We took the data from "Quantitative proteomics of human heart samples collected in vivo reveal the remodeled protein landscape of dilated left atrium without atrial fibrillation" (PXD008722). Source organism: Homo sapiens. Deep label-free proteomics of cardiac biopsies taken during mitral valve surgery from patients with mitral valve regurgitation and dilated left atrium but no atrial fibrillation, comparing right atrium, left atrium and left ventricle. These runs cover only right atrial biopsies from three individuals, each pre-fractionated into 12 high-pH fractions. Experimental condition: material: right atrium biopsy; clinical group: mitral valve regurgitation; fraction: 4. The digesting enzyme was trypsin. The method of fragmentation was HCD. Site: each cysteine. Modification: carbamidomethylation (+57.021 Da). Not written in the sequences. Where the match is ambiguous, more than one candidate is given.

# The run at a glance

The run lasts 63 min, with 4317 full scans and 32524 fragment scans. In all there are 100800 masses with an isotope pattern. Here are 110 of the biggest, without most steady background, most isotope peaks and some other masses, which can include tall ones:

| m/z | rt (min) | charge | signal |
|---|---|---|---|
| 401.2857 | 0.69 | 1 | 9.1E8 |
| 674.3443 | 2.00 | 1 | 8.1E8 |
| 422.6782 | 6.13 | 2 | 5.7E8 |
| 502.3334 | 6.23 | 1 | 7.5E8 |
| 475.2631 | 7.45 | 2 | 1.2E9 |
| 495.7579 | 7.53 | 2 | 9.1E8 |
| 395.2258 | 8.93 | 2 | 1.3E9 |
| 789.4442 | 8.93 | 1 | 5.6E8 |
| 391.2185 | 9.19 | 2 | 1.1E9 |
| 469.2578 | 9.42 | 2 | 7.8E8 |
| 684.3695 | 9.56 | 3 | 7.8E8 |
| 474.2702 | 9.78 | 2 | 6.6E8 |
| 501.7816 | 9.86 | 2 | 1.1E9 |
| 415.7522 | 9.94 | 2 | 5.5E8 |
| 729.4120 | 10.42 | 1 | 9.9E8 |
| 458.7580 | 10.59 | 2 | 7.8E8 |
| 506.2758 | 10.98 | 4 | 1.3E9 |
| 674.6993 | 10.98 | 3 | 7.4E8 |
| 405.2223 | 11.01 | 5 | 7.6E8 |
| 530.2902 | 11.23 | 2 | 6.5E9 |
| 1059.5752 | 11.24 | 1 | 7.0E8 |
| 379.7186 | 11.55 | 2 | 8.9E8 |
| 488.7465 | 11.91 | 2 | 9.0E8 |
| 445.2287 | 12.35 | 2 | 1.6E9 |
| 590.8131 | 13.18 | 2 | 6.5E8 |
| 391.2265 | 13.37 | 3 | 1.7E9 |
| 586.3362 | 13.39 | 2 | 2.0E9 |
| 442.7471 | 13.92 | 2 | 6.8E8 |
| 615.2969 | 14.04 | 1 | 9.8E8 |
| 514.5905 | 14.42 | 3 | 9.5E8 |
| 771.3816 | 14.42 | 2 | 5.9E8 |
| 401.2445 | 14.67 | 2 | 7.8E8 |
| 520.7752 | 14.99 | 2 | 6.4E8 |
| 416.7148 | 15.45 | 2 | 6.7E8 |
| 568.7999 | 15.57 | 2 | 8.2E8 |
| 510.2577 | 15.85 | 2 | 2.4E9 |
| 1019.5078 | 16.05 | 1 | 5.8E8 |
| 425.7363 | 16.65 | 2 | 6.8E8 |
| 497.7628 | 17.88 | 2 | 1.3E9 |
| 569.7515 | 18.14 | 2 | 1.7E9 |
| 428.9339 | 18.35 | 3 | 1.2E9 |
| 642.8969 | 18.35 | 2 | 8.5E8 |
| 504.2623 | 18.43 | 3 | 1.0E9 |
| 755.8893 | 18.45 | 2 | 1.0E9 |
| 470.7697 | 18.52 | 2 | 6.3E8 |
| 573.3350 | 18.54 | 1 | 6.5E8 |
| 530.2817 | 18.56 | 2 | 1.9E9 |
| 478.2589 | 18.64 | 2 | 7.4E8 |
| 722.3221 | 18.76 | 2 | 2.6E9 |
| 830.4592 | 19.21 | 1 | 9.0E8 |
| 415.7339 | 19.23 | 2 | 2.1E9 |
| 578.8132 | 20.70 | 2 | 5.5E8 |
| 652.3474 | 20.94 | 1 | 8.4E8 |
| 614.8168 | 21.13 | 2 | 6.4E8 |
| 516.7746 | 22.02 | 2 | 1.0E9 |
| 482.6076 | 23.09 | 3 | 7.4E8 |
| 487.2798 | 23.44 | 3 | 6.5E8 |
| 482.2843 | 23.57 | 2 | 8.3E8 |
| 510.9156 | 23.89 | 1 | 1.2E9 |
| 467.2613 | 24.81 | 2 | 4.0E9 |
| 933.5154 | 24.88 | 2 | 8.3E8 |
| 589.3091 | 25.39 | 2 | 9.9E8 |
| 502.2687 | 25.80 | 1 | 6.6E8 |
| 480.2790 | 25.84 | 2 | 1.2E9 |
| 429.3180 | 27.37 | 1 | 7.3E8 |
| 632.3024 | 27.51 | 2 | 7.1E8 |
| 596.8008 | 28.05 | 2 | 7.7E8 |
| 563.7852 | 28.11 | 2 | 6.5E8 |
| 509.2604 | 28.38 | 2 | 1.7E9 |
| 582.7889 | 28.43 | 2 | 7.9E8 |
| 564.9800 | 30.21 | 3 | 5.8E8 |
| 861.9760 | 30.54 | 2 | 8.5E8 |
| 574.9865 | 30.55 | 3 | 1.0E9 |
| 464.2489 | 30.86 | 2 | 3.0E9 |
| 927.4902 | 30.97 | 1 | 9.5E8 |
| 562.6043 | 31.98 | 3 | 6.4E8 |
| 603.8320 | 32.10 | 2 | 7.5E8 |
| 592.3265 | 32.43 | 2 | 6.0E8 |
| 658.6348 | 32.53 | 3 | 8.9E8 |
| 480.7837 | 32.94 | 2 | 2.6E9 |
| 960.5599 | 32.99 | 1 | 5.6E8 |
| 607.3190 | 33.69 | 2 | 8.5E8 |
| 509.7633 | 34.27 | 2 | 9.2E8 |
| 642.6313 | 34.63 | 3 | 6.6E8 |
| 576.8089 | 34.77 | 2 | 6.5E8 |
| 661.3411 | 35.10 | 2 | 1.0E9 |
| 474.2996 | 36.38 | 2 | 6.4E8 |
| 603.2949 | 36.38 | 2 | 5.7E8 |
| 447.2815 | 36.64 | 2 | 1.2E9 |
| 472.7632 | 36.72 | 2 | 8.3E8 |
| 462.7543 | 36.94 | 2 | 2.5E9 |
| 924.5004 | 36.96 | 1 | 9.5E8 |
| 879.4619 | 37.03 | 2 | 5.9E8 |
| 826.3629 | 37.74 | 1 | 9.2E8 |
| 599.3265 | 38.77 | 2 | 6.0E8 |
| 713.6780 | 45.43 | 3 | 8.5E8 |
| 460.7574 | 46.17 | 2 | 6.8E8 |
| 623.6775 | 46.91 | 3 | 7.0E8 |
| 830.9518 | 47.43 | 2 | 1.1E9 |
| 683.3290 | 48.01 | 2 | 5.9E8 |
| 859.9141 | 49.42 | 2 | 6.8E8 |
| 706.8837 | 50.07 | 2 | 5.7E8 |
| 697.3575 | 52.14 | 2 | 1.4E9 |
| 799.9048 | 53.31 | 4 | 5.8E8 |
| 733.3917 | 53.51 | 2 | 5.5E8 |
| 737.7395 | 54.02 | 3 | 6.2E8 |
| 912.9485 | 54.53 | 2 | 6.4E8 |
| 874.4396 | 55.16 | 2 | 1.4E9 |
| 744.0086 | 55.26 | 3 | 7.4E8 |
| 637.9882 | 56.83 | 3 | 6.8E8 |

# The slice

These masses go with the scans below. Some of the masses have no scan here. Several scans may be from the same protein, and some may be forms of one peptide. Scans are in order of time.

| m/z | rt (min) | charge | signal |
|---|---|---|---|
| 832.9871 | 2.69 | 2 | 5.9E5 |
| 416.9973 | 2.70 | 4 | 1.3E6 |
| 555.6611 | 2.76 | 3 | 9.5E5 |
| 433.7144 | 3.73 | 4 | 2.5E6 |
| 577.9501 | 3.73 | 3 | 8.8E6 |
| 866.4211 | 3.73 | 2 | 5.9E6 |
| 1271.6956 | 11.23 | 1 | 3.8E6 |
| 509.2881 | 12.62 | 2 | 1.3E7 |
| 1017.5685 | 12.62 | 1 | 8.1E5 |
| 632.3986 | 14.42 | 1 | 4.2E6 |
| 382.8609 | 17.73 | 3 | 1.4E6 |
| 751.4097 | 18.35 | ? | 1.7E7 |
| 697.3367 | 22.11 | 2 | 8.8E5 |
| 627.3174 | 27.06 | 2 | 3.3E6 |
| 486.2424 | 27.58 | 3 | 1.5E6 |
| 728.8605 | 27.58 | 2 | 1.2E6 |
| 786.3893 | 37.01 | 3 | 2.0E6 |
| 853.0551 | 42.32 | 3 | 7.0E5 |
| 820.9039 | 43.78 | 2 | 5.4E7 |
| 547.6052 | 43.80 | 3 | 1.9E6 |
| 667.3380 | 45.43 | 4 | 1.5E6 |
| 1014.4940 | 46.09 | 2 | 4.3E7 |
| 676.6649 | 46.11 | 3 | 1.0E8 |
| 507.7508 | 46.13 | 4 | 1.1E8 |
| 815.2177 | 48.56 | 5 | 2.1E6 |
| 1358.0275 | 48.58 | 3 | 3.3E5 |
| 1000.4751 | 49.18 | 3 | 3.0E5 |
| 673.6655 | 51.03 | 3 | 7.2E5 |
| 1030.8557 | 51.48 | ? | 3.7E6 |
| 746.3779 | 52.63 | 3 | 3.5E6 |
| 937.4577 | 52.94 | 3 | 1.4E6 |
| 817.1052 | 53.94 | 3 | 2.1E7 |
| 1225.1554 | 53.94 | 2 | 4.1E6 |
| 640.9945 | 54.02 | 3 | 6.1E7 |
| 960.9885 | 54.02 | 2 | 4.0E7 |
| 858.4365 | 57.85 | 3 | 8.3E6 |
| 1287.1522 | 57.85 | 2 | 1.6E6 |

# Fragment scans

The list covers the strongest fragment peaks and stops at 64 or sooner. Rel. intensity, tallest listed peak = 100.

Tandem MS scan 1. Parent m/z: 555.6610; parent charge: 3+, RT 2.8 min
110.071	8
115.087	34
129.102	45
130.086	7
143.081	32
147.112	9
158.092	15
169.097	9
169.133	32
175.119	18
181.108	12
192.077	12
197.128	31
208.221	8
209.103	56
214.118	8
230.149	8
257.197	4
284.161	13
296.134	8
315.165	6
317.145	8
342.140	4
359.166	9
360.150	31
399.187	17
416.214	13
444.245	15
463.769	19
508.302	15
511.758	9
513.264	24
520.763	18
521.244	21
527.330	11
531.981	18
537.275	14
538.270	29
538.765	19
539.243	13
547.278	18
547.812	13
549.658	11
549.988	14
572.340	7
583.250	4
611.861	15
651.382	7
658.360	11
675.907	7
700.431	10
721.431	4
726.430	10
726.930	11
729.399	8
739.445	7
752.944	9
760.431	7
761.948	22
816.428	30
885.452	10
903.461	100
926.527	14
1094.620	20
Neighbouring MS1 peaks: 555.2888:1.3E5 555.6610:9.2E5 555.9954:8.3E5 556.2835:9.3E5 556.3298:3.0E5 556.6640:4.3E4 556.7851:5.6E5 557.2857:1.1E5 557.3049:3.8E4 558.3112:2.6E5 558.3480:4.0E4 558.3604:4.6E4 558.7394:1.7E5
Sequence: AAATKKPAPEKKPAEK - confident, 99%
Source protein: Large ribosomal subunit protein uL4 (RPL4, P36578)
Matched peaks: 129.102 [y1-18], 115.087 [a2], 143.081 [b2], 761.948 [y14^2], 1094.620 [y10], 463.769 [y8^2], 531.981 [y15^3], 508.302 [y14^3], 611.861 [y11^2], 444.245 [y4], 549.988 [precursor-17^3], 926.527 [y8], 547.812 [y10^2], 549.658 [precursor-18^3], 726.930 [y13^2 iso1], 726.430 [y13^2], 700.431 [y6], 147.112 [y1], 752.944 [y14-18^2], 214.118 [b3], 739.445 [b8], 572.340 [y5], 130.086 [y1-17], 651.382 [b7-17], 675.907 [y12^2], 315.165 [b4], 721.431 [b8-18]

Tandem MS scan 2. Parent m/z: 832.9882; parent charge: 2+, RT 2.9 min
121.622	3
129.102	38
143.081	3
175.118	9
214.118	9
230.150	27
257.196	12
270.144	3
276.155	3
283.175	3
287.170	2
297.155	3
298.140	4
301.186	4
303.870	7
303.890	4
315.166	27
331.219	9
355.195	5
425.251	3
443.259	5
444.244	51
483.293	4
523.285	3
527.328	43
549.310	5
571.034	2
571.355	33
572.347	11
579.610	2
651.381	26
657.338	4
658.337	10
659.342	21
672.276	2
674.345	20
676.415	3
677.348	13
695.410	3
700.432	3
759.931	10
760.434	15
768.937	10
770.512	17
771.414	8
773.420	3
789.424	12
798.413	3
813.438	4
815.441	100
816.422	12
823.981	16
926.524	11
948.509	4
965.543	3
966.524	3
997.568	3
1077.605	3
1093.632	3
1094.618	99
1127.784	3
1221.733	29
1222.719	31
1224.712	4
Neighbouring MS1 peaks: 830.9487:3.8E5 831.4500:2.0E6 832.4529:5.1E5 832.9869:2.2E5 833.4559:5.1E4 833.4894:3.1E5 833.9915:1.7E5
Same neutral mass as scan 1, in a different charge state and at about the same time. Recurring here: that scan's b2, b3, b4, y4, y5, y6, y8 and y10.
Sequence: AAATKKPAPEKKPAEK - confident, 99%
Source protein: Large ribosomal subunit protein uL4 (RPL4, P36578)
Matched peaks: 1094.618 [y10], 444.244 [y4], 129.102 [y1-18], 571.355 [b6], 1222.719 [y11], 1221.733 [b12], 230.150 [internal TK], 315.166 [b4], 651.381 [b7-17], 823.981 [precursor-18^2], 760.434 [b15^2 iso1], 257.196 [internal KK], 926.524 [y8], 572.347 [y5], 759.931 [b15^2], 214.118 [b3], 443.259 [b5], 355.195 [internal PEK], 948.509 [b10-17], 298.140 [internal APE], 483.293 [internal PEKK], 301.186 [internal ATK], 1077.605 [y10-17], 523.285 [internal PAPEK], 700.432 [y6], 283.175 [internal ATK-18], 695.410 [b14^2], 276.155 [y2], 425.251 [b5-18], 997.568 [y9], 1093.632 [b11], 297.155 [b4-18], 965.543 [b10], 143.081 [b2], 287.170 [a4]

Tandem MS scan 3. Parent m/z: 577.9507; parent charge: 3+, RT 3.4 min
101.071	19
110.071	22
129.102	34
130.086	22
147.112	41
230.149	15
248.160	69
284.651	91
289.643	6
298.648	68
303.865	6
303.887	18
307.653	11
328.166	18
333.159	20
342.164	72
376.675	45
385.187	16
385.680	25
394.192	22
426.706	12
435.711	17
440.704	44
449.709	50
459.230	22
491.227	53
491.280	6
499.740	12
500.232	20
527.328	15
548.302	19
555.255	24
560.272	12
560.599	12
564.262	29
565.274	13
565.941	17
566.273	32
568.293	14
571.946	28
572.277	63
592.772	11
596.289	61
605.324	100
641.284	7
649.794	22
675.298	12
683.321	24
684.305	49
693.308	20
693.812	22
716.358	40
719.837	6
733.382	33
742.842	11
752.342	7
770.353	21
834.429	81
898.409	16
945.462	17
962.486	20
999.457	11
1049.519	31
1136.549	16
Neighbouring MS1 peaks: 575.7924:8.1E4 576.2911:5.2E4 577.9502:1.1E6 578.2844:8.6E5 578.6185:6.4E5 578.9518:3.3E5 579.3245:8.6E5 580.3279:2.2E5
Sequence: GRASSHSSQTQGGGSVTK - confident, 99%
Source protein: Prelamin-A/C (LMNA, P02545)
Matched peaks: 605.324 [y7], 834.429 [y9], 342.164 [b7^2], 248.160 [y2], 298.648 [b6^2], 572.277 [precursor-17^3], 596.289 [b6], 491.227 [b10-18^2], 449.709 [b9^2], 684.305 [b15-18^2], 376.675 [b8-18^2], 440.704 [b9-18^2], 147.112 [y1], 716.358 [y8-17], 129.102 [y1-18], 733.382 [y8], 1049.519 [y11], 564.262 [b11^2], 571.946 [precursor-18^3], 385.680 [b8^2], 683.321 [b7], 555.255 [b11-18^2], 110.071 [Imm-H], 693.812 [b15^2 iso1], 649.794 [b14^2], 130.086 [y1-17], 459.230 [b5], 770.353 [b8], 693.308 [b15^2], 500.232 [b10^2], 333.159 [b7-18^2], 962.486 [y10], 101.071 [Imm-Q], 548.302 [y6], 945.462 [y10-17], 1136.549 [y12], 898.409 [b9], 230.149 [y2-18], 568.293 [a6], 560.272 [y12-17^2], 742.842 [b16^2], 592.772 [b12^2], 999.457 [b10], 752.342 [b8-18], 641.284 [b14-17^2], 289.643 [b6-18^2], 491.280 [y5]

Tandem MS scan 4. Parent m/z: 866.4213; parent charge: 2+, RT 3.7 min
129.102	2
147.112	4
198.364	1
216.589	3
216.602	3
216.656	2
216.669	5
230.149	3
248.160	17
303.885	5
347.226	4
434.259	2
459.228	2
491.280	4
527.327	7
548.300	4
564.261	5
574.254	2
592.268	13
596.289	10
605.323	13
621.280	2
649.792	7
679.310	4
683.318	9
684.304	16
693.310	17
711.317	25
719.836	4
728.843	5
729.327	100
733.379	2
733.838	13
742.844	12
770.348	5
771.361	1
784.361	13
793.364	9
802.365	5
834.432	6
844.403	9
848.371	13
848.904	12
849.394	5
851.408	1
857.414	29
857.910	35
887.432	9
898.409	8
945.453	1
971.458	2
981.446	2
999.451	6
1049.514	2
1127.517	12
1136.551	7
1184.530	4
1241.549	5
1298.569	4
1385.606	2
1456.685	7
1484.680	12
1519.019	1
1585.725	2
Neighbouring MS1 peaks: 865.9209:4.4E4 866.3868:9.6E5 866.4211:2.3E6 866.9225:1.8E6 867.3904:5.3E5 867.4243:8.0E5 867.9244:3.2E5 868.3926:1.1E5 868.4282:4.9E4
The same neutral mass as scan 3, in a different charge state and at about the same time. Recurring here: scan 3's y2, y5, y6, y7, y8, y9, y11 and y12.
Sequence: GRASSHSSQTQGGGSVTK - confident, 99%
Source protein: Prelamin-A/C (LMNA, P02545)
Matched peaks: 857.910 [precursor-17^2], 857.414 [precursor-18^2], 248.160 [y2], 693.310 [b15^2], 684.304 [b15-18^2], 605.323 [y7], 733.838 [b16-18^2], 784.361 [b17-18^2], 1484.680 [b16], 1127.517 [b11], 742.844 [b16^2], 596.289 [b6], 793.364 [b17^2], 683.318 [b7], 898.409 [b9], 1456.685 [a16], 1136.551 [y12], 649.792 [b14^2], 834.432 [y9], 999.451 [b10], 564.261 [b11^2], 770.348 [b8], 1241.549 [b13], 147.112 [y1], 347.226 [y3], 1184.530 [b12], 491.280 [y5], 548.300 [y6], 1298.569 [b14], 230.149 [y2-18], 981.446 [b10-18], 129.102 [y1-18], 459.228 [b5], 1049.514 [y11], 621.280 [b13^2], 1385.606 [b15], 1585.725 [b17], 733.379 [y8], 434.259 [y4], 971.458 [a10], 945.453 [y10-17]

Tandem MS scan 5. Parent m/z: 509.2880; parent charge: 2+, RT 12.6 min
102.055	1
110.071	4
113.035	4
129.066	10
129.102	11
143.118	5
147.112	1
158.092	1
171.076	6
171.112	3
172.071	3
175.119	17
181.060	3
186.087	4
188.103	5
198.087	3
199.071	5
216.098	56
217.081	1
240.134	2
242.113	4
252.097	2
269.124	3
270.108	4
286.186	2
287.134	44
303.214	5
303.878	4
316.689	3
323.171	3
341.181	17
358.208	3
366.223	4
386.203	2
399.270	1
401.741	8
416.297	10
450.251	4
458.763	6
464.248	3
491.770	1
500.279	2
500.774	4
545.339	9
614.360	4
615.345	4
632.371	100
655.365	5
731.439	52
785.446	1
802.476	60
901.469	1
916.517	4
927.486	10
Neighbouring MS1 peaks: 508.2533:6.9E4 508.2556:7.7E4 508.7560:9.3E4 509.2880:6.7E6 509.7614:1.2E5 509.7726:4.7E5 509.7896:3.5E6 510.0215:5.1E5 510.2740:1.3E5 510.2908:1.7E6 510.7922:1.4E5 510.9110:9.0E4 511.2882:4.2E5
Sequence: TNAVSEIKR - confident, 99%
Source protein: Drebrin-like protein (DBNL, Q9UJU6)
Matched peaks: 632.371 [y5], 802.476 [y7], 216.098 [b2], 731.439 [y6], 287.134 [b3], 175.119 [y1], 416.297 [y3], 545.339 [y4], 401.741 [y7^2], 458.763 [y8^2], 199.071 [b2-17], 188.103 [a2], 303.214 [y2], 143.118 [internal AV-28], 916.517 [y8], 500.774 [precursor-17^2], 186.087 [internal NA], 450.251 [y8-17^2], 366.223 [y6^2], 615.345 [y5-17], 270.108 [b3-17], 614.360 [y5-18], 269.124 [b3-18], 198.087 [b2-18], 358.208 [a4], 316.689 [y5^2], 171.112 [internal AV], 500.279 [precursor-18^2], 286.186 [y2-17], 386.203 [b4], 217.081 [internal SE], 158.092 [y1-17], 102.055 [Imm-E], 785.446 [y7-17], 399.270 [y3-17]

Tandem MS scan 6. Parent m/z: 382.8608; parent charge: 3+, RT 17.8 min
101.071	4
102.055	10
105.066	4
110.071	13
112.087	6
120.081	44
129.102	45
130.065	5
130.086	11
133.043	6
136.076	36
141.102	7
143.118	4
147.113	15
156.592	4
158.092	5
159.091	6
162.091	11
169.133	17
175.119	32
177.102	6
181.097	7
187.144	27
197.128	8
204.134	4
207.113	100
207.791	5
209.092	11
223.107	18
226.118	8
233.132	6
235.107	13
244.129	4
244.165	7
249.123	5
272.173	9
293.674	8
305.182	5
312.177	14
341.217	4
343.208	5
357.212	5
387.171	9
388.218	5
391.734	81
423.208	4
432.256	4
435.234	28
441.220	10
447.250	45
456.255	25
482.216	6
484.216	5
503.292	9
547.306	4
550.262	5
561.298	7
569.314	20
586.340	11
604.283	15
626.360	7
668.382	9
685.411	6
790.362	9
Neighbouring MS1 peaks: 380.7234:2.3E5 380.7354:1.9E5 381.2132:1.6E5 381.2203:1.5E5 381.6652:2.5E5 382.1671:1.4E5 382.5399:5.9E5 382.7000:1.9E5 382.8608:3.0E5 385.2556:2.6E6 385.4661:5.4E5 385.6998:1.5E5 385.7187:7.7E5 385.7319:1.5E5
Sequence: N[+0.9840]KIWYEHR - probable, 95%
Source protein: Isocitrate dehydrogenase [NADP], mitochondrial (IDH2, P48735)
Matched peaks: 136.076 [Imm-Y], 175.119 [y1], 604.283 [y4], 312.177 [y2], 110.071 [Imm-H], 102.055 [Imm-E], 441.220 [y3], 790.362 [y5], 387.171 [y5-17^2], 226.118 [b2-18], 159.091 [Imm-W], 112.087 [Imm-R-17], 158.092 [y1-17], 357.212 [b3], 423.208 [y3-18], 244.129 [b2], 156.592 [y2^2]

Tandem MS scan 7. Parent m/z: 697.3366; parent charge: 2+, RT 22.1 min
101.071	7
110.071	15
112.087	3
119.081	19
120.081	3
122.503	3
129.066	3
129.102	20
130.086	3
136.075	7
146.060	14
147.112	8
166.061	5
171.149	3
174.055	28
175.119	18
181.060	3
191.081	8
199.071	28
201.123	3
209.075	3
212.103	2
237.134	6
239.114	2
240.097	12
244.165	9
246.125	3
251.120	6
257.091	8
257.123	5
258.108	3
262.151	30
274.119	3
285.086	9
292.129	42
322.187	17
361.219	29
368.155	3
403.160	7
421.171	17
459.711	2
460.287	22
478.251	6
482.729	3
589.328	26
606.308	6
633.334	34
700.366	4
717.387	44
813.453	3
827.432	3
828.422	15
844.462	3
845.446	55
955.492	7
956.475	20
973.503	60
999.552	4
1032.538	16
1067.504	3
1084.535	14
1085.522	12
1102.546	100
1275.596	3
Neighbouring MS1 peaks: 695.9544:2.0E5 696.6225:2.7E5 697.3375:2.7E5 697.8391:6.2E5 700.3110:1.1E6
Sequence: TW[+3.9949]EQQQEVVSR - probable, 90%
Source protein: Drebrin-like protein (DBNL, Q9UJU6)
Matched peaks: 1102.546 [y9], 973.503 [y8], 845.446 [y7], 717.387 [y6], 292.129 [b2], 262.151 [y2], 361.219 [y3], 589.328 [y5], 460.287 [y4], 956.475 [y8-17], 175.119 [y1], 421.171 [b3], 828.422 [y7-17], 1084.535 [y9-18], 1085.522 [y9-17], 240.097 [internal EQ-18], 955.492 [y8-18], 101.071 [Imm-Q], 403.160 [b3-18], 478.251 [y8-18^2], 257.123 [internal QQ], 700.366 [y6-17], 258.108 [internal EQ], 1275.596 [y10-17], 112.087 [Imm-R-17], 827.432 [y7-18], 274.119 [b2-18]

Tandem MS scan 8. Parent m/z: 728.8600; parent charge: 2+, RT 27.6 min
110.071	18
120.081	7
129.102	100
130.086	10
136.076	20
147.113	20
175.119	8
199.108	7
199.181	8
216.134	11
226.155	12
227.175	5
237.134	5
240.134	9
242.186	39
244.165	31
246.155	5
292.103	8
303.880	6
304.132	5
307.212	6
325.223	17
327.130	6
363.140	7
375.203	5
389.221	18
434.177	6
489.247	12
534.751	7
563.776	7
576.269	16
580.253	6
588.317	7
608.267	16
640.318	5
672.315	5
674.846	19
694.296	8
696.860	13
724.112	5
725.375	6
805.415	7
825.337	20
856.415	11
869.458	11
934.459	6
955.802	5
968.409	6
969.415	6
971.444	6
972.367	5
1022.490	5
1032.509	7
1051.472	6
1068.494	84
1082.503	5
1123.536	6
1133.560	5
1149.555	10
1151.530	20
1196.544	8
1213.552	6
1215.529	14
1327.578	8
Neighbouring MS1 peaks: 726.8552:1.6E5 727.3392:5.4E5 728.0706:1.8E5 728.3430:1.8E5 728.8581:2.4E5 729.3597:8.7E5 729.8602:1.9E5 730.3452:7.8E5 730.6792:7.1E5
Sequence: LKM[+15.9949]PDMHVNMPK - confident, 99%
Source protein: Neuroblast differentiation-associated protein AHNAK (AHNAK, Q09666)
Matched peaks: 129.102 [y1-18], 1068.494 [y9], 242.186 [b2], 244.165 [y2], 147.113 [y1], 1151.530 [y10-64], 110.071 [Imm-H], 389.221 [b3], 325.223 [b3-64], 576.269 [y10-64^2], 608.267 [y10^2], 1215.529 [y10], 696.860 [precursor-64^2], 489.247 [y4], 226.155 [y2-18], 856.415 [y7], 130.086 [y1-17], 1149.555 [b10-64], 694.296 [internal PDMHVN], 588.317 [y5], 534.751 [y9^2], 580.253 [internal PDMHV], 725.375 [y6], 971.444 [y8], 1213.552 [b10], 1051.472 [y9-17], 672.315 [y11^2], 375.203 [y3], 237.134 [internal HV], 1082.503 [b9], 640.318 [y11-64^2]

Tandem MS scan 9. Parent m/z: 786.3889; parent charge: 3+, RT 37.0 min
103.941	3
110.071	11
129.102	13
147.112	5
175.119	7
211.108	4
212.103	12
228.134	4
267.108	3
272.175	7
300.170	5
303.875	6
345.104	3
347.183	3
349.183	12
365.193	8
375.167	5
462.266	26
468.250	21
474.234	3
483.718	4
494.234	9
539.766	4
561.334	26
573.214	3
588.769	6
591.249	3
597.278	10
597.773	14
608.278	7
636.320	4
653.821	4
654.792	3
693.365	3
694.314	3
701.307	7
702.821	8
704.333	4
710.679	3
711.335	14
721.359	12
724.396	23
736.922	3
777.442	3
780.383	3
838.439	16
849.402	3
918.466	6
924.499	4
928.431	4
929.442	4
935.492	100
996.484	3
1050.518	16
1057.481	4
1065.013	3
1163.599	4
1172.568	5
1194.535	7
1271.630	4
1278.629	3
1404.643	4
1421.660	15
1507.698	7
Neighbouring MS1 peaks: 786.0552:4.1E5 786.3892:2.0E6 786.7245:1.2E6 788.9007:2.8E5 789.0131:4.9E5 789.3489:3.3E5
Sequence: M[+15.9949]CRNIFVLQQN[+0.9840]LTNITMSR via the M+1 peak - unlikely, 30% / another sequence or form - likely, 70%
Source protein: Exocyst complex component 4 (EXOC4, Q96A65), if the peptide is right
Matched peaks: 935.492 [y8], 468.250 [y8^2], 1050.518 [b8], 1421.660 [b11], 711.335 [b11^2], 721.359 [y6], 494.234 [y4], 702.821 [b11-17^2], 175.119 [y1], 918.466 [y8-17], 228.134 [internal NI], 704.333 [y6-17], 1404.643 [b11-17], 653.821 [b10^2], 780.383 [precursor-17^3]

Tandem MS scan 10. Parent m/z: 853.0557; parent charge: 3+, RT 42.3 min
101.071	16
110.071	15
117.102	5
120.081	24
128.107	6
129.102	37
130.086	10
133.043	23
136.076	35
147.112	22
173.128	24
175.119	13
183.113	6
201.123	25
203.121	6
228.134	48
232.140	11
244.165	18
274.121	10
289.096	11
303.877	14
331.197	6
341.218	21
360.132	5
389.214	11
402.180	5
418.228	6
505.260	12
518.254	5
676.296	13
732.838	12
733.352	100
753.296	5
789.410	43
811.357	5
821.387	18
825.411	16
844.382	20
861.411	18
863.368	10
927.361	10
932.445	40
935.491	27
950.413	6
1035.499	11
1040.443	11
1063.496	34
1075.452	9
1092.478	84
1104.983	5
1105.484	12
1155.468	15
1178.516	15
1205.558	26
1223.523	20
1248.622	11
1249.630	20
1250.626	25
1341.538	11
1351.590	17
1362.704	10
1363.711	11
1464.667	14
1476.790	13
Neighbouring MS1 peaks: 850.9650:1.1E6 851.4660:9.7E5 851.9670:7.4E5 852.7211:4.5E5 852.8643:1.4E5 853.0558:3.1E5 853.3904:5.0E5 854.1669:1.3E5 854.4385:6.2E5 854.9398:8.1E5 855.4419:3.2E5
Sequence: VTFNGRDCLCQLCAQPMSSSPK via the M+1 peak - confident, 99%
Source protein: Actin-binding LIM protein 1 (ABLIM1, O14639)
Matched peaks: 733.352 [y7], 1092.478 [y10], 932.445 [y9], 129.102 [y1-18], 1063.496 [b9], 1205.558 [y11], 201.123 [b2], 120.081 [Imm-F], 173.128 [a2], 133.043 [Imm-C(cam)], 147.112 [y1], 844.382 [y8-17], 1223.523 [b10], 861.411 [y8], 244.165 [y2], 1351.590 [b11], 101.071 [Imm-Q], 1178.516 [y20^2], 1464.667 [b12], 676.296 [b11^2], 1105.484 [y19^2 iso1], 732.838 [b12^2], 505.260 [y5], 1035.499 [a9], 289.096 [internal CQ], 130.086 [y1-17], 274.121 [internal CL], 1075.452 [y10-17], 331.197 [y3], 183.113 [b2-18], 418.228 [y4], 950.413 [b8], 1104.983 [y19^2], 402.180 [internal LCQ], 360.132 [internal CAQ]

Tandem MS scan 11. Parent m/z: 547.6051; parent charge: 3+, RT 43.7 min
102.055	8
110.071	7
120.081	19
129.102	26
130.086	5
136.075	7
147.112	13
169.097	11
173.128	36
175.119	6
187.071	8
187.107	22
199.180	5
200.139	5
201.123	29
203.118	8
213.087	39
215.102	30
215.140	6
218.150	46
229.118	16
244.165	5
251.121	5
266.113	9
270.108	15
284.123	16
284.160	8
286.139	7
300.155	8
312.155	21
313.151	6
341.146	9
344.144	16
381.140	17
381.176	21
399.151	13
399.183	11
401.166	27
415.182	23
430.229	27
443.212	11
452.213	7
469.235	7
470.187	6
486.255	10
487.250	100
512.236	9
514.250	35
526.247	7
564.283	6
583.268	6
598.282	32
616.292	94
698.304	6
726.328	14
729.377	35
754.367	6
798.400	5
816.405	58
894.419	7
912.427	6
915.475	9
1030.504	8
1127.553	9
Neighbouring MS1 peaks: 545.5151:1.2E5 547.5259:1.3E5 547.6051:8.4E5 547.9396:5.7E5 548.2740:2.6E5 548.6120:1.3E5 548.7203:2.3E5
Sequence: VDIDAPDVSIEGPDAK - confident, 99%
Source protein: Neuroblast differentiation-associated protein AHNAK (AHNAK, Q09666)
Matched peaks: 487.250 [y5], 616.292 [y6], 816.405 [y8], 218.150 [y2], 213.087 [internal PD], 729.377 [y7], 514.250 [b5], 598.282 [y6-18], 215.102 [b2], 201.123 [y2-17], 430.229 [y4], 129.102 [y1-18], 415.182 [internal DIDA], 187.107 [a2], 312.155 [internal PDV], 229.118 [internal DI], 284.123 [internal DAP], 344.144 [internal DID], 270.108 [internal GPD], 726.328 [b7], 147.112 [y1], 399.151 [internal DAPD], 169.097 [internal AP], 443.212 [b4], 486.255 [a5], 1127.553 [y11], 915.475 [y9], 341.146 [internal GPDA], 187.071 [internal DA], 102.055 [Imm-E], 300.155 [internal IDA], 1030.504 [y10], 894.419 [b9-18], 469.235 [y5-18], 564.283 [y11^2], 912.427 [b9], 200.139 [y2-18], 798.400 [y8-18], 130.086 [y1-17]

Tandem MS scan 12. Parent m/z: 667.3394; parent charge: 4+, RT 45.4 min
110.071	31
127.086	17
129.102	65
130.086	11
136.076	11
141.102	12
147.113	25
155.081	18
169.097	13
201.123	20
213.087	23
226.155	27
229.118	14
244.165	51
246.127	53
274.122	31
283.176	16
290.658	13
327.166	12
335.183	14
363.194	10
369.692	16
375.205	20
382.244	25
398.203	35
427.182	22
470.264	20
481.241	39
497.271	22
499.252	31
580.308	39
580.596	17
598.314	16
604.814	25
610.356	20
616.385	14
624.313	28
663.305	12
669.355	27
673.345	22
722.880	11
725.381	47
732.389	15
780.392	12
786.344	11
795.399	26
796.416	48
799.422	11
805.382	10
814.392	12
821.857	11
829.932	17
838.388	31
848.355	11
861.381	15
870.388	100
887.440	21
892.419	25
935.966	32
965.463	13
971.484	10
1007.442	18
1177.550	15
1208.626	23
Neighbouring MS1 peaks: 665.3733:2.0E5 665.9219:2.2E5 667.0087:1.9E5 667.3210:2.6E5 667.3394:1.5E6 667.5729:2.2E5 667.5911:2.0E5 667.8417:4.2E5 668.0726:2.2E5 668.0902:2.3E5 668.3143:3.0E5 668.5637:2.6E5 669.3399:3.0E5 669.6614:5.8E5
Sequence: GPKVDIDAPDVDVHGPDWHLKMPK - confident, 99%
Source protein: Neuroblast differentiation-associated protein AHNAK (AHNAK, Q09666)
Matched peaks: 129.102 [y1-18], 244.165 [y2], 796.416 [b8], 725.381 [b7], 935.966 [y16^2], 110.071 [Imm-H], 624.313 [y16^3], 226.155 [y2-18], 795.399 [y21^3], 382.244 [b4], 147.113 [y1], 604.814 [y10^2], 213.087 [internal PD], 1208.626 [y10], 497.271 [b5], 427.182 [internal PDVD], 673.345 [y11^2], 887.440 [y15^2], 375.205 [y3], 470.264 [y7^2], 201.123 [internal DI-28], 610.356 [b6], 155.081 [b2], 127.086 [a2], 829.932 [y14^2], 283.176 [b3], 229.118 [internal DI], 616.385 [y5], 169.097 [internal AP], 141.102 [internal AP-28], 780.392 [y13^2], 663.305 [internal PDVDVH], 722.880 [y12^2], 130.086 [y1-17], 971.484 [y17^2], 363.194 [b7^2]

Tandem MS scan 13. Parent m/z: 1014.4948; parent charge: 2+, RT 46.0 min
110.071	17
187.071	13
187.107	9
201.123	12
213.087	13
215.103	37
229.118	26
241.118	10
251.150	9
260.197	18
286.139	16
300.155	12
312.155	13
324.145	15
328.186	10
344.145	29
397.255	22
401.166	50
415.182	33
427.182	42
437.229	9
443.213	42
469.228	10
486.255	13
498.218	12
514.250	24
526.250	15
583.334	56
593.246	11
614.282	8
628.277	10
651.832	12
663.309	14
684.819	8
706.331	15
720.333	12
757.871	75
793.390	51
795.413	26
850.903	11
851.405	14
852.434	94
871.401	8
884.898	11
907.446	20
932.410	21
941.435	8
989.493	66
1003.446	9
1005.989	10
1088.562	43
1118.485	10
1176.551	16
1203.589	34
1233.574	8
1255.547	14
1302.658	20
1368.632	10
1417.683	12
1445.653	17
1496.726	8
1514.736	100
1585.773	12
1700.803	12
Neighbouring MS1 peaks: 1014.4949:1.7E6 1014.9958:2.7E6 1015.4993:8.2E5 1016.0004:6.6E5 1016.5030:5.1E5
Sequence: VDIDAPDVDVHGPDWHLK - confident, 99%
Source protein: Neuroblast differentiation-associated protein AHNAK (AHNAK, Q09666)
Matched peaks: 1514.736 [y13], 852.434 [y7], 757.871 [y13^2], 989.493 [y8], 583.334 [y4], 793.390 [y14^2], 1088.562 [y9], 427.182 [internal PDVD], 443.213 [b4], 215.103 [b2], 1203.589 [y10], 415.182 [internal DIDA], 344.145 [internal DID], 229.118 [internal DI], 795.413 [y6], 514.250 [b5], 397.255 [y3], 907.446 [y16^2], 1302.658 [y11], 260.197 [y2], 110.071 [Imm-H], 1445.653 [b14], 1176.551 [b11], 526.250 [internal PDVDV], 324.145 [internal WH], 851.405 [y15^2 iso1], 663.309 [internal PDVDVH], 486.255 [a5], 312.155 [internal PDV], 213.087 [internal PD], 187.071 [internal DA], 1417.683 [y12], 300.155 [internal IDA], 1700.803 [y15], 1585.773 [y14], 201.123 [internal DI-28], 651.832 [y11^2], 850.903 [y15^2], 884.898 [b16^2], 328.186 [b3], 1005.989 [precursor-17^2], 187.107 [a2], 251.150 [internal HL], 437.229 [internal WHL], 1233.574 [b12], 1496.726 [y13-18], 941.435 [b17^2]

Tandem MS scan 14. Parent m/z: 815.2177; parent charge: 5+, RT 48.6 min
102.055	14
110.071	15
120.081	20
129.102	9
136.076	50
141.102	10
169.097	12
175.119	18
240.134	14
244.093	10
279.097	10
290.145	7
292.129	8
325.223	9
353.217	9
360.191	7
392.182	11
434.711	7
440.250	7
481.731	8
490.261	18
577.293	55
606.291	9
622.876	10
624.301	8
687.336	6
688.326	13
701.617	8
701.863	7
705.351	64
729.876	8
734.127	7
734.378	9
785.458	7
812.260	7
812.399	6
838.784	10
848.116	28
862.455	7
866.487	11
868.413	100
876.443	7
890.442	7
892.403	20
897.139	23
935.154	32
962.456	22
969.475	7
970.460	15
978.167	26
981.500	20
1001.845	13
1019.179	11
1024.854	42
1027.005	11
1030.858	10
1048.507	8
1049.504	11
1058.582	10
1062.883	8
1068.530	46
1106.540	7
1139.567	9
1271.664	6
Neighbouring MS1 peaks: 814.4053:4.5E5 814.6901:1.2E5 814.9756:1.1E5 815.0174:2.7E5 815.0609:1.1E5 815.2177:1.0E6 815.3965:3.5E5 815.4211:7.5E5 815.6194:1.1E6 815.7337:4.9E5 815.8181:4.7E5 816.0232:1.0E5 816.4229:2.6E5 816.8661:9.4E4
Sequence: APALSPTRPPKKPLDYVQDHSSGVFNEASLYQSSIDR via the M+1 peak - confident, 98%
Source protein: Isoform 3 of Sorbin and SH3 domain-containing protein 2 (SORBS2, O94875-3) (or a close relative)
Matched peaks: 868.413 [y7], 705.351 [y6], 577.293 [y5], 136.076 [Imm-Y], 1068.530 [y9], 935.154 [b26^3], 848.116 [b24^3], 978.167 [b27^3], 897.139 [b25^3], 120.081 [Imm-F], 981.500 [y8], 175.119 [y1], 490.261 [y4], 110.071 [Imm-H], 240.134 [b3], 102.055 [Imm-E], 1001.845 [b28^3], 688.326 [y6-17], 169.097 [b2], 392.182 [internal LDY], 244.093 [internal QD], 622.876 [b12^2], 141.102 [a2], 1030.858 [b29^3], 279.097 [internal DY], 1139.567 [y10], 353.217 [b4], 325.223 [a4], 292.129 [internal YQ], 440.250 [b5], 785.458 [b15^2], 434.711 [y7^2], 290.145 [y2], 1271.664 [b24^2], 687.336 [y6-18]

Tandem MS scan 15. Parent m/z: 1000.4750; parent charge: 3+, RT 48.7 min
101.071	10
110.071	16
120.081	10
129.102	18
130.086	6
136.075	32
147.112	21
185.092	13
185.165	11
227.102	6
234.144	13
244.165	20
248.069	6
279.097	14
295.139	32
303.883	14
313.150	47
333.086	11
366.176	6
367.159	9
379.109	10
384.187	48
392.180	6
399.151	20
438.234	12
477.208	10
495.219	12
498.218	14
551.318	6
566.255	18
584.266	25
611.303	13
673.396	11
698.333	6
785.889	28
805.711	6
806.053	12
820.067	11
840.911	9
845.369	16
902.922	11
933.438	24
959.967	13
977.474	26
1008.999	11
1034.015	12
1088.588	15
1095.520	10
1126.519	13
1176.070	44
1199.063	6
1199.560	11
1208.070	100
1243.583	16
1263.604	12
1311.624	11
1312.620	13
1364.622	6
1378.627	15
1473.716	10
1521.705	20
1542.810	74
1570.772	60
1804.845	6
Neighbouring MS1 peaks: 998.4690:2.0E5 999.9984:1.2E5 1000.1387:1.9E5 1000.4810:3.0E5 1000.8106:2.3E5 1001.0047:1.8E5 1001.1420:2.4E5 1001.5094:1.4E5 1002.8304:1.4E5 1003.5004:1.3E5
Sequence: EAPSQAPEGDVISM[+15.9949]PPLHTSEEELGFSK via the M+1 peak - probable, 90%
Source protein: CMRF35-like molecule 9 (CD300LG, Q6UXG3)
Matched peaks: 1208.070 [y22^2], 1570.772 [y14], 384.187 [internal APSQ], 313.150 [internal PSQ], 1176.070 [y22-64^2], 295.139 [internal PSQ-18], 785.889 [y14^2], 584.266 [b6], 933.438 [y26^3], 147.112 [y1], 399.151 [internal PEGD], 566.255 [b6-18], 129.102 [y1-18], 1243.583 [y23^2], 110.071 [Imm-H], 498.218 [internal PEGDV], 611.303 [internal PEGDVI], 1126.519 [y10], 234.144 [y2], 495.219 [b5-18], 438.234 [y4], 902.922 [y16^2], 1008.999 [y18^2], 1199.560 [y22-17^2], 101.071 [Imm-Q], 120.081 [Imm-F], 1473.716 [y13], 367.159 [b4-18], 1364.622 [b14-64], 1199.063 [y22-18^2], 130.086 [y1-17], 1804.845 [y16], 551.318 [y5]

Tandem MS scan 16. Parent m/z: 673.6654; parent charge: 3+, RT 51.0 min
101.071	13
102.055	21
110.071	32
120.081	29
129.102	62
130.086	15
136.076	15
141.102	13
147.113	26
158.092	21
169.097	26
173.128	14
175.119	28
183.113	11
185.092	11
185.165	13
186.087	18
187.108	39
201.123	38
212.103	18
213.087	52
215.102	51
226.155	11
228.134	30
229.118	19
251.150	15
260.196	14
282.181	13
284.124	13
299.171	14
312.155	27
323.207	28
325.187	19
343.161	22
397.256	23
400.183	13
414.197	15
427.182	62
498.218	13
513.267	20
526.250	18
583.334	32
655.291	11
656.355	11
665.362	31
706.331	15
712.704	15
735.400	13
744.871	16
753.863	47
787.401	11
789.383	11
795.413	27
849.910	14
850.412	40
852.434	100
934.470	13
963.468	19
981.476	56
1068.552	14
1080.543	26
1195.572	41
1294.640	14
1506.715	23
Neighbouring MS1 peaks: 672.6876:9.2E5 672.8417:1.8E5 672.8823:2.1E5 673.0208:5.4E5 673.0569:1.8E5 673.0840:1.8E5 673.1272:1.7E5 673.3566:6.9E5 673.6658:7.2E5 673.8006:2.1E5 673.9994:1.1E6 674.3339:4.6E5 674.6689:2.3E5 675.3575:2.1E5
Sequence: VDINAPDVDVQ[+0.9840]GPDWHLK - confident, 99%
Source protein: Neuroblast differentiation-associated protein AHNAK (AHNAK, Q09666)
Matched peaks: 852.434 [y7], 427.182 [internal PDVD], 129.102 [y1-18], 981.476 [y8], 213.087 [internal PD], 215.102 [b2], 753.863 [y13^2], 1195.572 [y10], 187.108 [a2], 201.123 [internal DI-28], 583.334 [y4], 110.071 [Imm-H], 228.134 [internal IN], 312.155 [internal PDV], 795.413 [y6], 1080.543 [y9], 147.113 [y1], 169.097 [internal AP], 1506.715 [y13], 397.256 [y3], 343.161 [internal DIN], 158.092 [internal NA-28], 513.267 [b5], 229.118 [internal DI], 963.468 [y8-18], 526.250 [internal PDVDV], 186.087 [internal NA], 251.150 [internal HL], 130.086 [y1-17], 414.197 [internal DINA], 260.196 [y2], 299.171 [internal INA], 1294.640 [y11], 284.124 [internal APD], 141.102 [internal AP-28], 789.383 [y14^2], 655.291 [internal PDVDVQ[+0.9840]], 185.092 [internal PD-28]

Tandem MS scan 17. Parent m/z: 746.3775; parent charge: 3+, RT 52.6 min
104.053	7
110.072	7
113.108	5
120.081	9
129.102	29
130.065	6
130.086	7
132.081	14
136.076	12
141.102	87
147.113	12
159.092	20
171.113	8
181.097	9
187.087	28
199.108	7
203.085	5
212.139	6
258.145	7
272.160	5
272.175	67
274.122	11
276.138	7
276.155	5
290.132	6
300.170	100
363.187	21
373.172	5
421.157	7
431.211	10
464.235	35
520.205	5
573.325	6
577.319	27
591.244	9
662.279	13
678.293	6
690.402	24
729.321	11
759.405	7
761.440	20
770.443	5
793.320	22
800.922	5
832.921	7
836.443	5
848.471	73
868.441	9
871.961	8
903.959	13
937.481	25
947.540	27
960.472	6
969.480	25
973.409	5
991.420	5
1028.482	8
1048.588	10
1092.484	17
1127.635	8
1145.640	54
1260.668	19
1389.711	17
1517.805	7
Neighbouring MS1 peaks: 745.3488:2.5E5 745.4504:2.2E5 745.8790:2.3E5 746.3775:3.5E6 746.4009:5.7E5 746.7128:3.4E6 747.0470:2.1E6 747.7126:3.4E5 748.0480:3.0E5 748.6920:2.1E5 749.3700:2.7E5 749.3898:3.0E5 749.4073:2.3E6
Sequence: LWMAAM[+15.9949]KEDPTVSALLTSEK - confident, 99%
Source protein: Glutathione S-transferase omega-1 (GSTO1, P78417)
Matched peaks: 300.170 [b2], 848.471 [y8], 272.175 [a2], 1145.640 [y11], 464.235 [y4], 129.102 [y1-18], 947.540 [y9], 577.319 [y5], 969.480 [y18^2], 937.481 [y18-64^2], 690.402 [y6], 363.187 [y3], 159.092 [Imm-W], 761.440 [y7], 1260.668 [y12], 1389.711 [y13], 1092.484 [b9], 903.959 [y17^2], 147.113 [y1], 274.122 [internal MAA], 1048.588 [y10], 431.211 [b3], 868.441 [y16^2], 181.097 [internal PT-18], 1127.635 [y11-18], 871.961 [y17-64^2], 171.113 [internal PT-28], 1028.482 [b9-64], 276.138 [internal M[+15.9949]K], 759.405 [y14^2], 104.053 [Imm-M], 832.921 [y15^2], 199.108 [internal PT], 421.157 [internal MAAM[+15.9949]], 1517.805 [y14], 130.086 [y1-17], 258.145 [y2-18], 573.325 [y11^2], 960.472 [y18-18^2], 203.085 [internal MA], 836.443 [y16-64^2], 373.172 [internal KED], 520.205 [internal M[+15.9949]KED], 276.155 [y2], 800.922 [y15-64^2], 272.160 [internal SAL]

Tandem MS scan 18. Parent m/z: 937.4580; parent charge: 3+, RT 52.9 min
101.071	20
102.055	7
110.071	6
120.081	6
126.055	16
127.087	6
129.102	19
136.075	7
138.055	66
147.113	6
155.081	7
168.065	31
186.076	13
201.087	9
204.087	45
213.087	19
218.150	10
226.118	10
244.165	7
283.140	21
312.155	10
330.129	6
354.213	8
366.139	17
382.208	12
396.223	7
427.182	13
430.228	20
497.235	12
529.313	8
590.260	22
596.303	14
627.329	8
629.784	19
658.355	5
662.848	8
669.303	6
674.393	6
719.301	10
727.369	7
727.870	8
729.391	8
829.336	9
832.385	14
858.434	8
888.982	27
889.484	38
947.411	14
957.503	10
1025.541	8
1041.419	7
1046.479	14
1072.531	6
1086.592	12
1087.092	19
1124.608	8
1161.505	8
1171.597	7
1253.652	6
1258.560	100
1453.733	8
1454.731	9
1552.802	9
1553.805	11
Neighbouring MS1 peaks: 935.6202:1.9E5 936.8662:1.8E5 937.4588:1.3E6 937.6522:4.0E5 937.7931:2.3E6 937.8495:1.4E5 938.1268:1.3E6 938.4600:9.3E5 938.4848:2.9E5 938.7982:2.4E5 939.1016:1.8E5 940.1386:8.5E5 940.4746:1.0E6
Sequence: GPQVDVKGPFVEAEVPDVDLECPDAK - confident, 99%
Source protein: Neuroblast differentiation-associated protein AHNAK (AHNAK, Q09666)
Matched peaks: 1258.560 [y11], 590.260 [y5], 283.140 [b3], 101.071 [Imm-Q], 430.228 [y4], 129.102 [y1-18], 629.784 [y11^2], 213.087 [internal PD], 596.303 [b6], 947.411 [y8], 1046.479 [y9], 832.385 [y7], 427.182 [internal PDVD], 497.235 [b5], 382.208 [b4], 1553.805 [b15 iso1], 719.301 [y6], 226.118 [internal PQ], 218.150 [y2], 312.155 [internal VPD], 1552.802 [b15], 201.087 [internal EA], 1454.731 [b14 iso1], 1453.733 [b14], 1161.505 [y10], 1025.541 [b10], 627.329 [b12^2], 662.848 [b13^2], 354.213 [a4], 727.870 [b14^2 iso1], 1124.608 [b11], 155.081 [b2], 727.369 [b14^2], 102.055 [Imm-E], 127.087 [a2], 147.113 [y1], 120.081 [Imm-F], 330.129 [internal EAE], 669.303 [internal PDVDLE], 1253.652 [b12]

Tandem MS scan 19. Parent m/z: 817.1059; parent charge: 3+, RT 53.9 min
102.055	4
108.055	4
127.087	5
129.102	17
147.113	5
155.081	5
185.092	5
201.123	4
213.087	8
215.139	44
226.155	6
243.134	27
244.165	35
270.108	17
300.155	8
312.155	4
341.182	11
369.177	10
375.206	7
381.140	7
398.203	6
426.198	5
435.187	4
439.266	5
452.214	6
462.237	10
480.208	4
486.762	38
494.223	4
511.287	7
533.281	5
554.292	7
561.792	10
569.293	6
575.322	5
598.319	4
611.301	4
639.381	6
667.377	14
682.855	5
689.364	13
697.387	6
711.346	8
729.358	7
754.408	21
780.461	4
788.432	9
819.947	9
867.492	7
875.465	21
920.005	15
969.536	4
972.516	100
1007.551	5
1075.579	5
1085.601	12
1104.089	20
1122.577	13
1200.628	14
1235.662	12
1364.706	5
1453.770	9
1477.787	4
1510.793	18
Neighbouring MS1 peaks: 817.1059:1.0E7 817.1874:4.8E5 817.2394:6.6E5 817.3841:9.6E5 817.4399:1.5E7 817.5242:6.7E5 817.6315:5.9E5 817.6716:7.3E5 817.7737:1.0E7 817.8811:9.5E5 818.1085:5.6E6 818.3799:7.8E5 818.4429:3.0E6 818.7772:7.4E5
Sequence: LEGPDVSLKGPGVDLPSVNLSMPK - confident, 99%
Source protein: Neuroblast differentiation-associated protein AHNAK (AHNAK, Q09666)
Matched peaks: 972.516 [y9], 215.139 [a2], 486.762 [y9^2], 244.165 [y2], 243.134 [b2], 875.465 [y8], 1104.089 [y22^2], 1510.793 [y15], 129.102 [y1-18], 270.108 [internal GPD], 920.005 [y18^2], 1200.628 [y11], 689.364 [y6], 1085.601 [y10], 462.237 [y4], 369.177 [internal GPDV], 1453.770 [y14], 788.432 [y7], 819.947 [y16^2], 300.155 [b3], 213.087 [internal PD], 375.206 [y3], 511.287 [internal PSVNL], 398.203 [internal PSVN], 226.155 [y2-18], 1364.706 [b14], 185.092 [internal PS], 575.322 [y5], 682.855 [b14^2], 147.113 [y1], 127.087 [internal GP-28], 1075.579 [y21^2], 155.081 [internal GP], 598.319 [internal PSVNLS], 312.155 [internal PDV], 969.536 [y19^2], 494.223 [b5-18], 201.123 [internal SL], 611.301 [b6], 1477.787 [b15], 102.055 [Imm-E]

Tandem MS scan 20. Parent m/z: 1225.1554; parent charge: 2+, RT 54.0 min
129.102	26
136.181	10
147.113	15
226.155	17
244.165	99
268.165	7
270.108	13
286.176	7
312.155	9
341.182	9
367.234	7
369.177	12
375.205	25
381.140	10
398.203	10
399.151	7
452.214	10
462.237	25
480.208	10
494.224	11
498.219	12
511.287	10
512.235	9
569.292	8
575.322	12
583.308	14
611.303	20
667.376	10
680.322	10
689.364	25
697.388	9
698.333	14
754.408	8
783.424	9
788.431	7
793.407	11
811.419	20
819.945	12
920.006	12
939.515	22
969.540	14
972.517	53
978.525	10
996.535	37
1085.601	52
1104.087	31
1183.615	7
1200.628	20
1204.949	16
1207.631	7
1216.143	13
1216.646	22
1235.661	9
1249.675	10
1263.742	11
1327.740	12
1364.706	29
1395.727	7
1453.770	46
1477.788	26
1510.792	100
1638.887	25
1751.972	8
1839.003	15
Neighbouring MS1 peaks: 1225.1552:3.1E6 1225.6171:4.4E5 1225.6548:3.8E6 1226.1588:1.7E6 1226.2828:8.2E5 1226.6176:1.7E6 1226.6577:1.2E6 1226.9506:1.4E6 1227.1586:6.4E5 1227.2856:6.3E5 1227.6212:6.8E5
The same neutral mass as scan 19, at another charge and at about the same time. Shared peaks include that scan's y10, y11, y14, y15, y16^2, y18^2, y19^2 and y22^2.
Sequence: LEGPDVSLKGPGVDLPSVNLSMPK - confident, 99%
Source protein: Neuroblast differentiation-associated protein AHNAK (AHNAK, Q09666)
Matched peaks: 1510.792 [y15], 244.165 [y2], 972.517 [y9], 1085.601 [y10], 1453.770 [y14], 996.535 [b10], 1104.087 [y22^2], 1364.706 [b14], 129.102 [y1-18], 1477.788 [b15], 1638.887 [y16], 689.364 [y6], 462.237 [y4], 375.205 [y3], 939.515 [b9], 1216.646 [precursor-17^2], 811.419 [b8], 1200.628 [y11], 611.303 [b6], 226.155 [y2-18], 147.113 [y1], 1839.003 [y18], 583.308 [a6], 969.540 [y19^2], 698.333 [b7], 270.108 [internal GPD], 1216.143 [precursor-18^2], 369.177 [internal GPDV], 575.322 [y5], 819.945 [y16^2], 920.006 [y18^2], 494.224 [b5-18], 793.407 [b8-18], 398.203 [internal PSVN], 978.525 [b10-18], 680.322 [b7-18], 511.287 [internal PSVNL], 1249.675 [b13], 783.424 [a8], 312.155 [internal PDV], 512.235 [b5], 1751.972 [y17], 788.431 [y7], 399.151 [internal EGPD]

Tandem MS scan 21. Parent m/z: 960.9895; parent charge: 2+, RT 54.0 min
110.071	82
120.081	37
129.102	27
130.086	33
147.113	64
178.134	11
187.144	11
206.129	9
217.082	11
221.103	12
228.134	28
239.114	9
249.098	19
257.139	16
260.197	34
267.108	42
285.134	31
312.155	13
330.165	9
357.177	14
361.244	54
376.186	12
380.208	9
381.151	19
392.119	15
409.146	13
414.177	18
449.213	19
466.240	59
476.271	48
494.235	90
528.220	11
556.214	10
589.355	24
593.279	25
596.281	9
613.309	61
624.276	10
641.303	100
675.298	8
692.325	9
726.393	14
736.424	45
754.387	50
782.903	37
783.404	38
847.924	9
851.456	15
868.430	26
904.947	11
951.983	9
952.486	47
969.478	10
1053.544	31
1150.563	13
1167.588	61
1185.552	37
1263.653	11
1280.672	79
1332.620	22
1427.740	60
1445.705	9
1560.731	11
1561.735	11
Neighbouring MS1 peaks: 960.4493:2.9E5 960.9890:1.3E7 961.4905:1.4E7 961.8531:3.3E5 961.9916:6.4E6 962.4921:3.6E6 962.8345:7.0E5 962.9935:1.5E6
Sequence: LNEHFLNTTDFLDTIK - confident, 99%
Source protein: Isocitrate dehydrogenase [NADP], mitochondrial (IDH2, P48735)
Matched peaks: 641.303 [b5], 494.235 [b4], 110.071 [Imm-H], 1280.672 [y11], 147.113 [y1], 613.309 [a5], 1167.588 [y10], 1427.740 [y12], 466.240 [a4], 361.244 [y3], 754.387 [b6], 476.271 [y4], 736.424 [y6], 267.108 [internal EH], 783.404 [y13^2 iso1], 120.081 [Imm-F], 1185.552 [b10], 782.903 [y13^2], 260.197 [y2], 130.086 [y1-17], 1053.544 [y9], 285.134 [internal HF], 228.134 [b2], 129.102 [y1-18], 868.430 [b7], 593.279 [b10^2], 589.355 [y5], 1332.620 [b11], 249.098 [internal EH-18], 381.151 [internal NEH], 414.177 [internal EHF], 257.139 [internal HF-28], 851.456 [y7], 726.393 [a6], 357.177 [b3], 312.155 [internal LDT-18], 1150.563 [y10-17], 376.186 [internal DFL], 1561.735 [b13 iso1], 528.220 [internal NEHF], 217.082 [internal TD], 1560.731 [b13], 1263.653 [y11-17], 624.276 [b5-17], 969.478 [b8], 330.165 [internal LDT], 239.114 [internal EH-28], 1445.705 [b12], 951.983 [precursor-18^2]

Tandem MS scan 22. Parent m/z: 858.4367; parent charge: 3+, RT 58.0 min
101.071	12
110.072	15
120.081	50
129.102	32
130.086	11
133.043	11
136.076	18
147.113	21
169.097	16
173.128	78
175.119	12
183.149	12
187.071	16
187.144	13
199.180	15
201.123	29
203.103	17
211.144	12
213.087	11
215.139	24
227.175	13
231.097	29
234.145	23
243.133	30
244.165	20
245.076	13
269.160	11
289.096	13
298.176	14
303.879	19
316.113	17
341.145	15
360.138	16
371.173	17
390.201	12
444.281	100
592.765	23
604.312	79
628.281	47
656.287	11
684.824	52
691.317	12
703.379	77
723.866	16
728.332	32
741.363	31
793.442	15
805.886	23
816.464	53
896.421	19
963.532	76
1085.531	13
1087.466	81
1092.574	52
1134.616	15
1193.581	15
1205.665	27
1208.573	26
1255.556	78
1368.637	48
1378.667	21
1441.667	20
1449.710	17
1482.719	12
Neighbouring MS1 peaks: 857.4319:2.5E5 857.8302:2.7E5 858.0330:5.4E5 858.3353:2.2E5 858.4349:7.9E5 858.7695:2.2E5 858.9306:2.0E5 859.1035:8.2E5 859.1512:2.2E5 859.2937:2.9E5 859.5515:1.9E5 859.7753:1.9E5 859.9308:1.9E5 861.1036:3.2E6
Sequence: TEEPPRDFDPALLEFLVCPLSK - confident, 99%
Source protein: Protein preY, mitochondrial (PYURF, Q96I23)
Matched peaks: 444.281 [y4], 1087.466 [b9], 604.312 [y5], 173.128 [internal LS-28], 1255.556 [b11], 703.379 [y6], 963.532 [y8], 816.464 [y7], 1092.574 [y9], 684.824 [b12^2], 120.081 [Imm-F], 1368.637 [b12], 628.281 [b11^2], 728.332 [internal PPRDFD], 129.102 [y1-18], 741.363 [b13^2], 243.133 [internal LE], 201.123 [internal LS], 231.097 [b2], 1205.665 [y10], 215.139 [internal LE-28], 805.886 [b14^2], 592.765 [b10^2], 234.145 [y2], 147.113 [y1], 203.103 [a2], 371.173 [internal CPL], 360.138 [b3], 169.097 [internal PA], 199.180 [internal LL-28], 298.176 [internal PLS], 227.175 [internal LL], 183.149 [internal PL-28], 211.144 [internal PL], 390.201 [internal LEF], 213.087 [b2-18], 130.086 [y1-17], 133.043 [Imm-C(cam)]

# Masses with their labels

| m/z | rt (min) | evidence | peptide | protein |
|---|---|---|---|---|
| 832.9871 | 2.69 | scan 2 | AAATKKPAPEKKPAEK | RPL4 |
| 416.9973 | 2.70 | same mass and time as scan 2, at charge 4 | AAATKKPAPEKKPAEK | RPL4 |
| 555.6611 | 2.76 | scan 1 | AAATKKPAPEKKPAEK | RPL4 |
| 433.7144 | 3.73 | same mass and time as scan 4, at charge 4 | GRASSHSSQTQGGGSVTK | LMNA |
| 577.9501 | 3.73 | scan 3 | GRASSHSSQTQGGGSVTK | LMNA |
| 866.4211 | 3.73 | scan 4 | GRASSHSSQTQGGGSVTK | LMNA |
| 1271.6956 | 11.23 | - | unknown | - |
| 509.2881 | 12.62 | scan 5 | TNAVSEIKR | DBNL |
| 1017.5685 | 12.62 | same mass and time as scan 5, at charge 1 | TNAVSEIKR | DBNL |
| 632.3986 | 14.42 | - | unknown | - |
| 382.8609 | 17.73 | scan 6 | N[+0.9840]KIWYEHR | IDH2 |
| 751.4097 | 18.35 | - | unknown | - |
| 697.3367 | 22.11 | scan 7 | TW[+3.9949]EQQQEVVSR | DBNL |
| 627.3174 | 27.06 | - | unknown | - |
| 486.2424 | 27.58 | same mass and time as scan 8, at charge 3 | LKM[+15.9949]PDMHVNMPK | AHNAK |
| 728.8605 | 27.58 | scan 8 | LKM[+15.9949]PDMHVNMPK | AHNAK |
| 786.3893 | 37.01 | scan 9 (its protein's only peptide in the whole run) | M[+15.9949]CRNIFVLQQN[+0.9840]LTNITMSR via the M+1 peak (only a guess) | EXOC4, if the peptide is right (rests on one peptide) |
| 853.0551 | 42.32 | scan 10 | VTFNGRDCLCQLCAQPMSSSPK via the M+1 peak | ABLIM1 |
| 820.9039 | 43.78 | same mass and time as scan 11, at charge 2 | VDIDAPDVSIEGPDAK | AHNAK |
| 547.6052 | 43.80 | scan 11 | VDIDAPDVSIEGPDAK | AHNAK |
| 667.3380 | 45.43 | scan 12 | GPKVDIDAPDVDVHGPDWHLKMPK | AHNAK |
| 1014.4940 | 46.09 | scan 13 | VDIDAPDVDVHGPDWHLK | AHNAK |
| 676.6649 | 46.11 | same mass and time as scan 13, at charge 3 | VDIDAPDVDVHGPDWHLK | AHNAK |
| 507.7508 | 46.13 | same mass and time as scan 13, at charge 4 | VDIDAPDVDVHGPDWHLK | AHNAK |
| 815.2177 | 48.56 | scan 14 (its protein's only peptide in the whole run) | APALSPTRPPKKPLDYVQDHSSGVFNEASLYQSSIDR via the M+1 peak | SORBS2 (or a close relative) (rests on one peptide) |
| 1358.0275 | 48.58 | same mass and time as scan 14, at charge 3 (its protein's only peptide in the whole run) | APALSPTRPPKKPLDYVQDHSSGVFNEASLYQSSIDR via the M+1 peak | SORBS2 (or a close relative) (rests on one peptide) |
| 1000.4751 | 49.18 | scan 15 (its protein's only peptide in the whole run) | EAPSQAPEGDVISM[+15.9949]PPLHTSEEELGFSK via the M+1 peak | CD300LG (rests on one peptide) |
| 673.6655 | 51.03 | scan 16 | VDINAPDVDVQ[+0.9840]GPDWHLK | AHNAK |
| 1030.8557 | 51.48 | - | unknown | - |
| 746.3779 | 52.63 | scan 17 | LWMAAM[+15.9949]KEDPTVSALLTSEK | GSTO1 |
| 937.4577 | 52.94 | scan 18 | GPQVDVKGPFVEAEVPDVDLECPDAK | AHNAK |
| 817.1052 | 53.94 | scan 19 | LEGPDVSLKGPGVDLPSVNLSMPK | AHNAK |
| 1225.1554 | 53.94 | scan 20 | LEGPDVSLKGPGVDLPSVNLSMPK | AHNAK |
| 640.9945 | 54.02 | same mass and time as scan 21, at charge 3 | LNEHFLNTTDFLDTIK | IDH2 |
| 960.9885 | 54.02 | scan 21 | LNEHFLNTTDFLDTIK | IDH2 |
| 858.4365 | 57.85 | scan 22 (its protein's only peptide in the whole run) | TEEPPRDFDPALLEFLVCPLSK | PYURF (rests on one peptide) |
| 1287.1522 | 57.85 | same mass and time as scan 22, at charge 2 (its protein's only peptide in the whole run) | TEEPPRDFDPALLEFLVCPLSK | PYURF (rests on one peptide) |

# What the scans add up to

- Scans 5 and 7: 2 peptides of Drebrin-like protein (DBNL, Q9UJU6). These scans cover residues 165-173 and 236-246 of its 430 residues.
- Scans 6 and 21: 2 peptides of Isocitrate dehydrogenase [NADP], mitochondrial (IDH2, P48735). These scans cover residues 281-288 and 427-442 of its 452 residues.
- Scans 8, 11, 12, 13, 16, 18, 19 and 20: 7 peptides of Neuroblast differentiation-associated protein AHNAK (AHNAK, Q09666). These scans cover residues 728-751, 1812-1837, 3132-3149, 3281-3292, 4352-4367 and 5273-5296 of its 5890 residues.